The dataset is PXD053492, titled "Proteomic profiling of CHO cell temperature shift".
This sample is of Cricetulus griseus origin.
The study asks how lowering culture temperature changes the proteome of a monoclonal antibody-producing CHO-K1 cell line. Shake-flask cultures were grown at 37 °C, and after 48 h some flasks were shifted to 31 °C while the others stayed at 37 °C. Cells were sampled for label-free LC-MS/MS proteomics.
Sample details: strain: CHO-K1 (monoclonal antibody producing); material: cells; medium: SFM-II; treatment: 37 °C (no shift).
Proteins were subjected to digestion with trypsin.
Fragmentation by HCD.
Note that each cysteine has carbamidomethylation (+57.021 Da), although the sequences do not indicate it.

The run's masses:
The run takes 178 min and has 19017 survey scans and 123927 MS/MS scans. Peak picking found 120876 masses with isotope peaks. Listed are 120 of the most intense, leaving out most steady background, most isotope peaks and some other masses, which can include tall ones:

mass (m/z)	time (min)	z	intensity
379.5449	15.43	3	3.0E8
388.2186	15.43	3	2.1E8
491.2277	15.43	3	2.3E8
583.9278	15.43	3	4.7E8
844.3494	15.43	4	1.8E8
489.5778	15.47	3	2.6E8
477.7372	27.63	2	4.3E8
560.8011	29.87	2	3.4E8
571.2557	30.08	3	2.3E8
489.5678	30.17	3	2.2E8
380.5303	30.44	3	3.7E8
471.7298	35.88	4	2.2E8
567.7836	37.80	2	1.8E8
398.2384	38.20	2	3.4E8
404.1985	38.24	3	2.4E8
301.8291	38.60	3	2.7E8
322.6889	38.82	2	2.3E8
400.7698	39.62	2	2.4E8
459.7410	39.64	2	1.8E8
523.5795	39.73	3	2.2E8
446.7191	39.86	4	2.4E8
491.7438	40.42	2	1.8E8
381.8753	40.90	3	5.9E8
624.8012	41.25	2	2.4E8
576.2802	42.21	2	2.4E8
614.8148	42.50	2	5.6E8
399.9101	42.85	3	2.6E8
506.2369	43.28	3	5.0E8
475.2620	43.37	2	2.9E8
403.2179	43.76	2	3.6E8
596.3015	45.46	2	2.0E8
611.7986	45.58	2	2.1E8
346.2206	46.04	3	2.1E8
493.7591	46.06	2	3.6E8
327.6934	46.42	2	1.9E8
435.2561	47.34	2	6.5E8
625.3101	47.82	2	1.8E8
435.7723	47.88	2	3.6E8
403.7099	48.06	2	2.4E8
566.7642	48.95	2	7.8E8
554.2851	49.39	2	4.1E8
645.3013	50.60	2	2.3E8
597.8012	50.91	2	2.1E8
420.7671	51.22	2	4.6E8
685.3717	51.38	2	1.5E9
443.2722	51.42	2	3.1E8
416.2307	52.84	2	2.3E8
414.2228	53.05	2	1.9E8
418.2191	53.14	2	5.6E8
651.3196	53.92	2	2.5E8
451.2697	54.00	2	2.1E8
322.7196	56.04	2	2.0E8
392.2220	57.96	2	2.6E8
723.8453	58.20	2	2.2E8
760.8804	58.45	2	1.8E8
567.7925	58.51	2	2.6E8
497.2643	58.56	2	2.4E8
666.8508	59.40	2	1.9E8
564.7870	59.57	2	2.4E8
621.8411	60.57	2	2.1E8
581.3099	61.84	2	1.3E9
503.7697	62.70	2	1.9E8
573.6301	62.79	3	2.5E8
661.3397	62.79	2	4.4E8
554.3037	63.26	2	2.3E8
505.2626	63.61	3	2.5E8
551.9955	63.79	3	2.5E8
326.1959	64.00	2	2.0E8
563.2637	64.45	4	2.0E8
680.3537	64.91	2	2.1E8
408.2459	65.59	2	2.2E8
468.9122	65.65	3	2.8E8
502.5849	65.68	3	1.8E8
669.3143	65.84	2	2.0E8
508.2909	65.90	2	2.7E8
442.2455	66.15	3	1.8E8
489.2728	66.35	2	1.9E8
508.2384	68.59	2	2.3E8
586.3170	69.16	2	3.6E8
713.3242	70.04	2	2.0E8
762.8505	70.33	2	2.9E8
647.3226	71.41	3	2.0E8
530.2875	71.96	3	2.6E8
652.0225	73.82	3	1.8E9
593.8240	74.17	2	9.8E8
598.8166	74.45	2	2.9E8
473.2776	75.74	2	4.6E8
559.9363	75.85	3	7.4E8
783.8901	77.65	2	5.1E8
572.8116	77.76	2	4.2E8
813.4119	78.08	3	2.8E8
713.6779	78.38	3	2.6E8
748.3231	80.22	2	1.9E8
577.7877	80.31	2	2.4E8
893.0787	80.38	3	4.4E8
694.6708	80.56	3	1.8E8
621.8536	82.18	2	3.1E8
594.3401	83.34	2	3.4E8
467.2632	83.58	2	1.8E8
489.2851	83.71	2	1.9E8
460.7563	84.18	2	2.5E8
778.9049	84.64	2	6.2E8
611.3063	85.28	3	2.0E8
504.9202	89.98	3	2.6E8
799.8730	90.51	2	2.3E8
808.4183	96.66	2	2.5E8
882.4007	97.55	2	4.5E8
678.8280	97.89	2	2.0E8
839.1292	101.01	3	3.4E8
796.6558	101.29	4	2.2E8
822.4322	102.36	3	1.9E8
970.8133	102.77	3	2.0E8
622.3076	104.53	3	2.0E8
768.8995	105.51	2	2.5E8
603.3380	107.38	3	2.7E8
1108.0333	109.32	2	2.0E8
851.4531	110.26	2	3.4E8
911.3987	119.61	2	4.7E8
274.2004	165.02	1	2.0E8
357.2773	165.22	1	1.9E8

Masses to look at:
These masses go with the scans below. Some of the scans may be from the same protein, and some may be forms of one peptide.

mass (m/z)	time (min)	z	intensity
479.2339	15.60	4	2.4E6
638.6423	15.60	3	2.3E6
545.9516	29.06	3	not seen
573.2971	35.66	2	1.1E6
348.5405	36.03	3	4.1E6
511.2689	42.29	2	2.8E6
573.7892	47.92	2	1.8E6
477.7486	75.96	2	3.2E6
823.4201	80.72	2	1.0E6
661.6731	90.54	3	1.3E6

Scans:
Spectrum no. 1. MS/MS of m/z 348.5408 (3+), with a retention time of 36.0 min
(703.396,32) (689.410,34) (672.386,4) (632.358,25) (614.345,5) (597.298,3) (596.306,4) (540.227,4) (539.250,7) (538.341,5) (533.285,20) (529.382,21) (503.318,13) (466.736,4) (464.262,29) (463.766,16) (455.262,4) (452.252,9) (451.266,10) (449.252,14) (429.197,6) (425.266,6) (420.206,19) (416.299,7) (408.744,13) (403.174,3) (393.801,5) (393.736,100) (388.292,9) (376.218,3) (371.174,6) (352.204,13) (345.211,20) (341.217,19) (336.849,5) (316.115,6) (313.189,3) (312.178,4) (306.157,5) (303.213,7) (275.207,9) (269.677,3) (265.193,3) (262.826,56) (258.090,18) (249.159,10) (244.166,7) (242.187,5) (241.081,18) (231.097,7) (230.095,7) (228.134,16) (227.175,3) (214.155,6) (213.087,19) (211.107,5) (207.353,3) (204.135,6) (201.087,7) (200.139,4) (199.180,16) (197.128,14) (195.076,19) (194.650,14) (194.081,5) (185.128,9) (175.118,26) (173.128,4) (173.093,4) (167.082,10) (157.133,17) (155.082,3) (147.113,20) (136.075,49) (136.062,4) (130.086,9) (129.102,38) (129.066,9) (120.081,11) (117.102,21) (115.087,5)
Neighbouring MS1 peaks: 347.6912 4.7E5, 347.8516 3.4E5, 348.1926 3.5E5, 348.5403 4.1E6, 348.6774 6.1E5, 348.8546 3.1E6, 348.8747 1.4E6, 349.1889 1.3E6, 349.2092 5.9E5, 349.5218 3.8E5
Interpreted peaks:
- 147.11: y1 +K
- 275.21: y2 +K
- 388.29: y3 +L
- 194.65: y3²⁺
- 503.32: y4 +D
- 632.36: y5 +E
- 703.40: y6 +A
- 352.20: y6²⁺
- 408.74: y7²⁺ +L
- 228.13: b2 +VQ
- 341.22: b3 +L
- 449.25: b8²⁺
- 129.10: y1-H2O
- 130.09: y1-NH3
- 614.35: y5-H2O
- 463.77: y8-H2O²⁺
- 464.26: y8-NH3²⁺
- 211.11: b2-NH3
- 200.14: a2
- 313.19: int(QLA)
- 316.12: int(AED)
- 429.20: int(LAED)
Candidate sequences:
1. VQLAEDLKK: near certain, 99%
Protein: Dynamin-like GTPase OPA1, mitochondrial (Opa1, A0A9J7FY79)

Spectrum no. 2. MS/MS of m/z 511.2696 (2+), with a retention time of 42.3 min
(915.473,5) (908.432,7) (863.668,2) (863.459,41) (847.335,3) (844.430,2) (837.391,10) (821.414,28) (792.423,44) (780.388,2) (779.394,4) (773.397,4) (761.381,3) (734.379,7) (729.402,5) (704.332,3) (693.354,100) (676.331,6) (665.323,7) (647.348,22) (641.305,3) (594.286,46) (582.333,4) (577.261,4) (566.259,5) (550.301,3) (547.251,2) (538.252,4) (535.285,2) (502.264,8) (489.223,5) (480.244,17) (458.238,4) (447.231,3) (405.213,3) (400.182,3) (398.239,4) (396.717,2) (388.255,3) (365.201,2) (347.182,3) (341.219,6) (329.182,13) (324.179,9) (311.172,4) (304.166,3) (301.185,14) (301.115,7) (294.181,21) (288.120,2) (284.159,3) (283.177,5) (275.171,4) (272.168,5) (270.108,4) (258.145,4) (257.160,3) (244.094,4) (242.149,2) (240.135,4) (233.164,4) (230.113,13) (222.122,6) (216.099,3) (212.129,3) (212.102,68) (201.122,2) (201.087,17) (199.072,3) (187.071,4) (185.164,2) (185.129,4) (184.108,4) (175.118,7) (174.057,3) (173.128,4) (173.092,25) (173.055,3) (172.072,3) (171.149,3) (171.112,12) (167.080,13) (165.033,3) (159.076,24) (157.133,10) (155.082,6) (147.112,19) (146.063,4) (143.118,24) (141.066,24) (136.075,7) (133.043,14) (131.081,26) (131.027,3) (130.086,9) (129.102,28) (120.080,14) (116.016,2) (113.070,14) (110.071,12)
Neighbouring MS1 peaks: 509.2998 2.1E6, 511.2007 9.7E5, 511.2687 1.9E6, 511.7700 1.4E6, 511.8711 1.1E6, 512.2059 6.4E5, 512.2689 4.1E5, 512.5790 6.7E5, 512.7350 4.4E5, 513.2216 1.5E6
Interpreted peaks:
- 147.11: y1 +K
- 294.18: y2 +F
- 480.24: y4 +GE
- 594.29: y5 +N
- 693.35: y6 +V
- 347.18: y6²⁺
- 792.42: y7 +V
- 396.72: y7²⁺
- 863.46: y8 +A
- 159.08: b2 +GT
- 230.11: b3 +A
- 329.18: b4 +V
- 129.10: y1-H2O
- 130.09: y1-NH3
- 405.21: y3-H2O
- 577.26: y5-NH3
- 676.33: y6-NH3
- 141.07: b2-H2O
- 212.10: b3-H2O
- 311.17: b4-H2O
- 131.08: a2
- 301.19: a4
- 502.26: precursor-H2O²⁺
- 143.12: int(AV-CO)
- 155.08: int(TA-H2O)
- 171.11: int(AV)
- 172.07: int(NG)
- 173.09: int(TA)
- 187.07: int(GE)
- 301.12: int(NGE)
- 400.18: int(VNGE)
- 120.08: imm. F
Candidate sequences:
1. GTAVVNGEFK: near certain, 99%
Protein: Thioredoxin-dependent peroxide reductase, mitochondrial (Prdx3, G3H7R4)

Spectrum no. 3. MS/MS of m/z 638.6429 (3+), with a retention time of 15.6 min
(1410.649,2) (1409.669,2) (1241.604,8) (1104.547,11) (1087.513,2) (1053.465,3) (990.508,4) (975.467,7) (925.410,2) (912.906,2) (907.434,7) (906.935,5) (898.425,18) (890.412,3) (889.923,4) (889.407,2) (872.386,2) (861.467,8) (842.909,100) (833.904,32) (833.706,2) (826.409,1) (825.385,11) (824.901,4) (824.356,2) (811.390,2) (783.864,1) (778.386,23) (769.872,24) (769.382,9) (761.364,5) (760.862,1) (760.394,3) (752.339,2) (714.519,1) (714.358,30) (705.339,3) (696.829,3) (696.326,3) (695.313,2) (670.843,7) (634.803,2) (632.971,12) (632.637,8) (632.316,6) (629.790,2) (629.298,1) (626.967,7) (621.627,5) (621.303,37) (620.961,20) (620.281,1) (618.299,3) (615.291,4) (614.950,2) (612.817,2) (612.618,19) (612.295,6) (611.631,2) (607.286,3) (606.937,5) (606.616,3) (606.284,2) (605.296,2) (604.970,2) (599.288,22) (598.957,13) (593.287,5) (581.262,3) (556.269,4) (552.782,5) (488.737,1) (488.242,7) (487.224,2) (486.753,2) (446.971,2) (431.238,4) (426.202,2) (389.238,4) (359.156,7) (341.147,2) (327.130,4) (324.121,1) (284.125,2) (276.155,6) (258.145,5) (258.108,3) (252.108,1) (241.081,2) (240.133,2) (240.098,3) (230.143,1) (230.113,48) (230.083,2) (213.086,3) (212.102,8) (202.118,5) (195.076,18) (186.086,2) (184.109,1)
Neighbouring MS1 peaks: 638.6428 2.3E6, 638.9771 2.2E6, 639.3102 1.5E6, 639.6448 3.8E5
Interpreted peaks:
- 276.16: y2 +EK
- 389.24: y3 +L
- 632.32: y5 +NE
- 861.47: y7 +TK
- 431.24: y7²⁺
- 990.51: y8 +E
- 1104.55: y9 +N
- 552.78: y9²⁺
- 1241.60: y10 +H
- 621.30: y10²⁺
- 670.84: y11²⁺ +V
- 714.36: y12²⁺ +S
- 778.39: y13²⁺ +Q
- 842.91: y14²⁺ +E
- 906.94: y15²⁺ +Q
- 230.11: b2 +TQ
- 359.16: b3 +E
- 1053.47: b9
- 258.15: y2-H2O
- 615.29: y5-NH3
- 486.75: y8-H2O²⁺
- 1087.51: y9-NH3
- 612.30: y10-H2O²⁺
- 769.38: y13-H2O²⁺
- 769.87: y13-NH3²⁺
- 833.90: y14-H2O²⁺
- 898.43: y15-NH3²⁺
- 212.10: b2-H2O
- 213.09: b2-NH3
- 341.15: b3-H2O
- 202.12: a2
- 632.64: precursor-H2O³⁺
- 632.97: precursor-NH3³⁺
- 240.10: int(QE-H2O)
- 252.11: int(HN)
- 258.11: int(QE)
- 907.43: y15²⁺+i
Candidate sequences:
1. TQEQSVHNETKNELEK: near certain, 99%
Protein: Dynamin-like GTPase OPA1, mitochondrial (Opa1, A0A9J7FY79)

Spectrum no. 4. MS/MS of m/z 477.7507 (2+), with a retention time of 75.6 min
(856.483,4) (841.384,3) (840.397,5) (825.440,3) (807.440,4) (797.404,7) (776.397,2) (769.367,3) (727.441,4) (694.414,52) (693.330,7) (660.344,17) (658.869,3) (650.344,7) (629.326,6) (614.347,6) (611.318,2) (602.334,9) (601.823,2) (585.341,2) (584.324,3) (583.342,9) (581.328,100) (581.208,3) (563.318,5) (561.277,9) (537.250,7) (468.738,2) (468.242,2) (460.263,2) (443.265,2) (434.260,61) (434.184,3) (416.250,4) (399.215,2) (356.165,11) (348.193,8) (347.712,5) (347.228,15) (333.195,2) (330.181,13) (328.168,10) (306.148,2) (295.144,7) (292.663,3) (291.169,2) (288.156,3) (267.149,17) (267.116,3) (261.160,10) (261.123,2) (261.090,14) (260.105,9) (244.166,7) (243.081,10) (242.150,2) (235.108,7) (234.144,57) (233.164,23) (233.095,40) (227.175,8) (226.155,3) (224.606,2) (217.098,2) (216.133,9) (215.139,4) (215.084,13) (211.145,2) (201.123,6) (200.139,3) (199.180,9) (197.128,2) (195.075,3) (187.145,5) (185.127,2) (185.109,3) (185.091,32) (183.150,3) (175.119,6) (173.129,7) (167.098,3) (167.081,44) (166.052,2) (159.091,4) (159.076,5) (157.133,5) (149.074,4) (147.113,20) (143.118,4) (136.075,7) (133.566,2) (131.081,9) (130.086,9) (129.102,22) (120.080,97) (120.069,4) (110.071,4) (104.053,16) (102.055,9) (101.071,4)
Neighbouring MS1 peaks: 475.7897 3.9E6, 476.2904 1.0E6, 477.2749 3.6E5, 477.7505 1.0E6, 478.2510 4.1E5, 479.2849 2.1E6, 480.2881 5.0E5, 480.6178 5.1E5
Interpreted peaks:
- 147.11: y1 +K
- 234.14: y2 +S
- 347.23: y3 +I
- 434.26: y4 +S
- 581.33: y5 +F
- 291.17: y5²⁺
- 694.41: y6 +I
- 347.71: y6²⁺
- 261.09: b2 +EM
- 129.10: y1-H2O
- 130.09: y1-NH3
- 216.13: y2-H2O
- 416.25: y4-H2O
- 563.32: y5-H2O
- 807.44: y7-H2O
- 243.08: b2-H2O
- 356.17: b3-H2O
- 102.06: a1
- 233.10: a2
- 173.13: int(SI-CO)
- 201.12: int(SI)
- 217.10: int(FS-H2O)
- 233.16: int(IF-CO)
- 235.11: int(FS)
- 261.16: int(IF)
- 288.16: int(SIS)
- 330.18: int(IFS-H2O)
- 348.19: int(IFS)
- 104.05: imm. M
- 120.08: imm. F
Candidate sequences:
1. EMIFSISK: near certain, 99%
Protein: Dynamin-like GTPase OPA1, mitochondrial (Opa1, A0A9J7FY79)

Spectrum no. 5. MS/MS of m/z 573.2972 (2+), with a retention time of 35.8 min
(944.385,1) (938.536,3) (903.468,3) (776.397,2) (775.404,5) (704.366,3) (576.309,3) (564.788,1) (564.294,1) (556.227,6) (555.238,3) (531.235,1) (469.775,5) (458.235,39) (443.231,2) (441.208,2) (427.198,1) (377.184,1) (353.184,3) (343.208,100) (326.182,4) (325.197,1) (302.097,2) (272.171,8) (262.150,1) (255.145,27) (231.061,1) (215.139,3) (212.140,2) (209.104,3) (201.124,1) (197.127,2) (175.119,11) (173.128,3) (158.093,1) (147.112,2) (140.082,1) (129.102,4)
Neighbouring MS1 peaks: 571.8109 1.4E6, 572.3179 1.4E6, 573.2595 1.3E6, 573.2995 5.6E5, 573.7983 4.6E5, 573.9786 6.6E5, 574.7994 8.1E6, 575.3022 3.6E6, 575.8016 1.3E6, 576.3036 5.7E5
Interpreted peaks:
- 175.12: y1 +R
- 262.15: y2 +S
- 576.31: y5 +NSL
- 704.37: y6 +Q
- 775.40: y7 +A
- 903.47: y8 +Q
- 158.09: y1-NH3
- 443.23: y8-H2O²⁺
- 353.18: b3-H2O
- 215.14: a2
- 564.29: precursor-H2O²⁺
- 564.79: precursor-NH3²⁺
Candidate sequences:
1. ELQAQNSLSR: very likely, 90%
Protein: N-acetyl-D-glucosamine kinase (Nagk, A0A8C2L9W5)

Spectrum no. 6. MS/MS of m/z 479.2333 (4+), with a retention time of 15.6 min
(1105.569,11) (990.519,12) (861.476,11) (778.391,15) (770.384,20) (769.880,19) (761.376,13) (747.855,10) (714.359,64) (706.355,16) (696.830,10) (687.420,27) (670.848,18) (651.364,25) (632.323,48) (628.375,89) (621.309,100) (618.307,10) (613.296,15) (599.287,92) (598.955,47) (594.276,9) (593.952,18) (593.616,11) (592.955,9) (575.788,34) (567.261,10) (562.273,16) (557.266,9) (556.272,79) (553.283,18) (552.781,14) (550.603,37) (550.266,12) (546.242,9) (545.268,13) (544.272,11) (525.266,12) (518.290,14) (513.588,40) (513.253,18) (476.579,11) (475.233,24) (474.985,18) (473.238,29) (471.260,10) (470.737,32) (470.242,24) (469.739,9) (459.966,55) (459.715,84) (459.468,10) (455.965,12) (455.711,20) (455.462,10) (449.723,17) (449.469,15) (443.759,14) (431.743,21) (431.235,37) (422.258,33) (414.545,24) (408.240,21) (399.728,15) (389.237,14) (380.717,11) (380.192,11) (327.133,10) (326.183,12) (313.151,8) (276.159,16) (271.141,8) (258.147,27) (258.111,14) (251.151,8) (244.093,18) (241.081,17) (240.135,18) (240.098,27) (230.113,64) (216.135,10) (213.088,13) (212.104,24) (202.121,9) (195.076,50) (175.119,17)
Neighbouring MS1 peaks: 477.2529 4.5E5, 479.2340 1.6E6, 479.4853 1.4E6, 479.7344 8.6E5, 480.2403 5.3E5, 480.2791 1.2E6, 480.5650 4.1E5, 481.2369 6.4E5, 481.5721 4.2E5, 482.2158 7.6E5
The same neutral mass as scan 3, at another charge and at about the same time. Shared peaks include that scan's y7, y7²⁺, y8, y9²⁺, y10²⁺, y11²⁺, y12²⁺ and y13²⁺.
Interpreted peaks:
- 276.16: y2 +EK
- 389.24: y3 +L
- 518.29: y4 +E
- 632.32: y5 +N
- 380.72: y6²⁺ +K
- 861.48: y7 +T
- 431.24: y7²⁺
- 990.52: y8 +E
- 552.78: y9²⁺ +N
- 621.31: y10²⁺ +H
- 414.55: y10³⁺
- 670.85: y11²⁺ +V
- 714.36: y12²⁺ +S
- 476.58: y12³⁺
- 778.39: y13²⁺ +Q
- 562.27: y14³⁺ +E
- 230.11: b2 +TQ
- 258.15: y2-H2O
- 544.27: y9-NH3²⁺
- 769.88: y13-NH3²⁺
- 212.10: b2-H2O
- 213.09: b2-NH3
- 202.12: a2
- 474.99: precursor-NH3⁴⁺
- 473.24: int(NETK)
- 475.23: precursor-NH3⁴⁺+i
- 553.28: y9²⁺+i
- 770.38: y13-NH3²⁺+i
Candidate sequences:
1. TQEQSVHNETKNELEK: near certain, 99%
Protein: Dynamin-like GTPase OPA1, mitochondrial (Opa1, A0A9J7FY79)

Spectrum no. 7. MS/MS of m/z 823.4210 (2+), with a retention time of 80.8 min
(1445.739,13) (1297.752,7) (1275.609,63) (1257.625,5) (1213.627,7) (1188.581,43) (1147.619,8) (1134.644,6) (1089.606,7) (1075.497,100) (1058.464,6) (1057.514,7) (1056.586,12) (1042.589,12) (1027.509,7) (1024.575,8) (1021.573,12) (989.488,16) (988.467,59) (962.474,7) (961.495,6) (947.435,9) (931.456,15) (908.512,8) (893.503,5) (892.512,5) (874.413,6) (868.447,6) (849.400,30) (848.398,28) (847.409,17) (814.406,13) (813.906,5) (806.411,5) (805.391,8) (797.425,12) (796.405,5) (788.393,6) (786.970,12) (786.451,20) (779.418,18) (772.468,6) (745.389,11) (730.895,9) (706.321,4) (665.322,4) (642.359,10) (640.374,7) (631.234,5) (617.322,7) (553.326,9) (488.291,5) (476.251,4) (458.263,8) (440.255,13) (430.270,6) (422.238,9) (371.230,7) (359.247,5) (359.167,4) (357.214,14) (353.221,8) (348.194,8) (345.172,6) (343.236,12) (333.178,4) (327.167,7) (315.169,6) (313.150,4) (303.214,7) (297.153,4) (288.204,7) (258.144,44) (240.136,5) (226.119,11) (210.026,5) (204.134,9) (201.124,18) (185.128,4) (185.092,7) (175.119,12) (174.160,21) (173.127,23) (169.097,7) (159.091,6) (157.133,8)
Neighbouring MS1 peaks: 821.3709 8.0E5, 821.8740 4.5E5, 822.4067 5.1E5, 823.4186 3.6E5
Interpreted peaks:
- 175.12: y1 +R
- 288.20: y2 +L
- 359.25: y3 +A
- 488.29: y4 +E
- 617.32: y5 +E
- 745.39: y6 +Q
- 874.41: y7 +E
- 931.46: y8 +G
- 988.47: y9 +G
- 1075.50: y10 +S
- 1188.58: y11 +L
- 1275.61: y12 +S
- 1445.74: y14 +GL
- 201.12: b2 +SL
- 258.14: b3 +G
- 371.23: b4 +L
- 458.26: b5 +S
- 1058.46: y10-NH3
- 1257.63: y12-H2O
- 240.14: b3-H2O
- 353.22: b4-H2O
- 440.26: b5-H2O
- 553.33: b6-H2O
- 640.37: b7-H2O
- 173.13: a2
- 343.24: a4
- 430.27: a5
- 814.41: precursor-H2O²⁺
- 157.13: int(AL-CO)
- 185.13: int(AL)
- 315.17: int(LSGG)
Candidate sequences:
1. SLGLSLSGGEQEEALR: near certain, 99%
Protein: N-acetyl-D-glucosamine kinase (Nagk, A0A8C2L9W5)

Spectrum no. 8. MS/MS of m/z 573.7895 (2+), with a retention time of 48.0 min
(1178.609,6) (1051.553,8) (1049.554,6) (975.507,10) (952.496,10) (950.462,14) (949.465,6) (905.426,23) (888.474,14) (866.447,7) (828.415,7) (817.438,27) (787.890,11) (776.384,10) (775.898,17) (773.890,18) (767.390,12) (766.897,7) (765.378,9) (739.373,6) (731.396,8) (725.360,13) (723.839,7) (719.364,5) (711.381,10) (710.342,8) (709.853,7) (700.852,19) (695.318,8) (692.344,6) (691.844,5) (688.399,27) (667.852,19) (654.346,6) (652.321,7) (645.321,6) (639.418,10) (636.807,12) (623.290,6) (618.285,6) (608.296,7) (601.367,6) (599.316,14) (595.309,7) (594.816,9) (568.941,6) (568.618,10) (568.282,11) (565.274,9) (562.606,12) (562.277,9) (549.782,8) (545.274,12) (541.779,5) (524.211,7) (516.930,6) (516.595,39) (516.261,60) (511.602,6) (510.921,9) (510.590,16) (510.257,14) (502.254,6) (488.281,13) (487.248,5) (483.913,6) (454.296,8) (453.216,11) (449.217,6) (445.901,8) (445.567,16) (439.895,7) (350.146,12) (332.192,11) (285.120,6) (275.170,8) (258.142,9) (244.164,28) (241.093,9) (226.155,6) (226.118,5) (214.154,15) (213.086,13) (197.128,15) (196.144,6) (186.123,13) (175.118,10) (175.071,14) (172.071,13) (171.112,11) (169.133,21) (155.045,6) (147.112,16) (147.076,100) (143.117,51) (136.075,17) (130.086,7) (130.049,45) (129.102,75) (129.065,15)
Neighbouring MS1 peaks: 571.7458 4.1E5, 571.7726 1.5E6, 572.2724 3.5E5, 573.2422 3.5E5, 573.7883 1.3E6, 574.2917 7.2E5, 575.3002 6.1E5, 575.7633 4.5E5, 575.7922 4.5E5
Interpreted peaks:
- 175.12: y1 +R
- 488.28: y4 +EAI
- 601.37: y5 +I
- 688.40: y6 +S
- 817.44: y7 +E
- 888.47: y8 +A
- 975.51: y9 +S
- 545.27: y10²⁺ +N
- 172.07: b2 +GN
- 155.05: b2-NH3
- 241.09: b3-H2O
- 565.27: precursor-NH3²⁺
Candidate sequences:
1. GNSAESIEAIR: very likely, 90%
Protein: Dynamin-like GTPase OPA1, mitochondrial (Opa1, A0A9J7FY79)

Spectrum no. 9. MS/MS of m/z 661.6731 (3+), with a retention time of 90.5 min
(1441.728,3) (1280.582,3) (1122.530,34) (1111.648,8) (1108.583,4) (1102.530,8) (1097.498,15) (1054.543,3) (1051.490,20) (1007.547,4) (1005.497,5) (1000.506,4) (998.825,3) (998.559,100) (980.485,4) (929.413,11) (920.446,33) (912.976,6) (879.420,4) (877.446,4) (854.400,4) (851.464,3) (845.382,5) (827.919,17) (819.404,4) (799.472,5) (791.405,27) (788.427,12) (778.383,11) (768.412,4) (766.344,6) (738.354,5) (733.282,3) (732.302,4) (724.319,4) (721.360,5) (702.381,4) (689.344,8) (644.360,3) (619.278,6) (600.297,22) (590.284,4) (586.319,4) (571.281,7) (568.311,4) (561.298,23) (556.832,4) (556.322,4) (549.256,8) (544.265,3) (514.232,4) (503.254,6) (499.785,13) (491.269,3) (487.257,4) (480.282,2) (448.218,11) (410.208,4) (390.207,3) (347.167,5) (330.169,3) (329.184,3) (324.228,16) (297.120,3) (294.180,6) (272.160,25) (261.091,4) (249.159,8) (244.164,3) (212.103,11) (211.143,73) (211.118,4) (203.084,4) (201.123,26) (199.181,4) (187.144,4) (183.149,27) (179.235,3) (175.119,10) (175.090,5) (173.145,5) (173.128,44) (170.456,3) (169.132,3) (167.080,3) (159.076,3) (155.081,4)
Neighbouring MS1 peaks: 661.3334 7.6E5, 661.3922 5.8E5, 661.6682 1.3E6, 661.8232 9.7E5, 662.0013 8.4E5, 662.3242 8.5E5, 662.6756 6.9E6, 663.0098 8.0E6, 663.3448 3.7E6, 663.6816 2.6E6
Compared with scan 2, the neutral mass is about 961.47 Da heavier. The peaks in common include that scan's b2, b4 and y2. Shifted by that mass, divided by the ion's charge: that scan's y1 to 1108.58 (y9 here), y4 to 1441.73 (y12 here), y6²⁺ to 827.92 (y14²⁺ here), y7²⁺ to 877.45 (y15²⁺ here).
Interpreted peaks:
- 294.18: y2 +FK
- 738.35: y6
- 851.46: y7 +L
- 980.49: y8 +E
- 1108.58: y9 +K
- 1441.73: y12 +GEF
- 721.36: y12²⁺
- 778.38: y13²⁺ +N
- 827.92: y14²⁺ +V
- 877.45: y15²⁺ +V
- 912.98: y16²⁺ +A
- 159.08: b2 +GT
- 329.18: b4 +AV
- 819.40: y14-NH3²⁺
- 212.10: b3-H2O
Candidate sequences:
1. GTAVVNGEFKELSLEDFK: very likely, 90%
Protein: Thioredoxin-dependent peroxide reductase, mitochondrial (Prdx3, G3H7R4)
Probably mixed in: TVTNAVVTVPAYFNDSQR, charge 3, m/z 661.34; its peaks: y1 175.12, b2 201.12, y3 390.21, b6 586.32, y5 619.28, y6 766.34, y7 929.41, y9 1097.50

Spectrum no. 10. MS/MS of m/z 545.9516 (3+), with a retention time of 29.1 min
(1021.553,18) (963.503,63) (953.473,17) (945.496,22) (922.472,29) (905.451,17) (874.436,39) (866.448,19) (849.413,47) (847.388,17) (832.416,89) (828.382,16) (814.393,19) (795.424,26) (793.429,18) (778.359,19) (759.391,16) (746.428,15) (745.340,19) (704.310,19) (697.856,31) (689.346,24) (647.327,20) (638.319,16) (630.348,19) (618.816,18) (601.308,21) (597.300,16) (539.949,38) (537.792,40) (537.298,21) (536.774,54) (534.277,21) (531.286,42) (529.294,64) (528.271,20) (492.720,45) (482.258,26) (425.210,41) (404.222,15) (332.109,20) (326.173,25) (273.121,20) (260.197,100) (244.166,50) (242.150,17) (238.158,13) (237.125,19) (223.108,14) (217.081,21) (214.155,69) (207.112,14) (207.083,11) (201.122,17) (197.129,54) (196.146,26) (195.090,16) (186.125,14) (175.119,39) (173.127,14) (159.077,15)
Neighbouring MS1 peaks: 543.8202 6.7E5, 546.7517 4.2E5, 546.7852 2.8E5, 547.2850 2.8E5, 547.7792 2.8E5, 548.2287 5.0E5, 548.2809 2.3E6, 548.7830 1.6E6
Interpreted peaks:
- 244.17: y2 +PK
- 529.29: y5 +PST
- 922.47: y8 +QQH
- 1021.55: y9 +V
- 618.82: y11²⁺ +NT
- 647.33: y12²⁺ +G
- 697.86: y13²⁺ +T
- 242.15: b2 +QL
- 905.45: y8-NH3
- 638.32: y12-H2O²⁺
- 689.35: y13-NH3²⁺
- 326.17: b3-NH3
- 597.30: b6-H2O
- 953.47: b9-NH3
- 214.16: a2
- 539.95: precursor-H2O³⁺
- 273.12: int(TGN)
Candidate sequences:
1. QLTGNTVQQHPSTPK: near certain, 99%
Protein: Nuclear factor of activated T-cells 5 (Nfat5, A0A9J7JIB3)

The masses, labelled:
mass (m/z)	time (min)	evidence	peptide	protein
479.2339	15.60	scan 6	TQEQSVHNETKNELEK	Opa1
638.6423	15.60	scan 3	TQEQSVHNETKNELEK	Opa1
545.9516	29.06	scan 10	QLTGNTVQQHPSTPK	Nfat5
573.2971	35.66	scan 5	ELQAQNSLSR	Nagk
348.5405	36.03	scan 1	VQLAEDLKK	Opa1
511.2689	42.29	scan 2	GTAVVNGEFK	Prdx3
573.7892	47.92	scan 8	GNSAESIEAIR	Opa1
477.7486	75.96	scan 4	EMIFSISK	Opa1
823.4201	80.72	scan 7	SLGLSLSGGEQEEALR	Nagk
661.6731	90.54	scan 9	GTAVVNGEFKELSLEDFK	Prdx3

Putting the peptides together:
- Scans 1, 3, 4, 6 and 8: 4 peptides of Dynamin-like GTPase OPA1, mitochondrial (Opa1, A0A9J7FY79). These scans cover residues 547-554, 637-647, 913-928 and 1064-1072 of its 1091 residues.
- Scans 2 and 9: 2 peptides of Thioredoxin-dependent peroxide reductase, mitochondrial (Prdx3, G3H7R4). These scans cover residues 75-92 of its 257 residues.
- Scans 5 and 7: 2 peptides of N-acetyl-D-glucosamine kinase (Nagk, A0A8C2L9W5). These scans cover residues 70-85 and 292-301 of its 350 residues.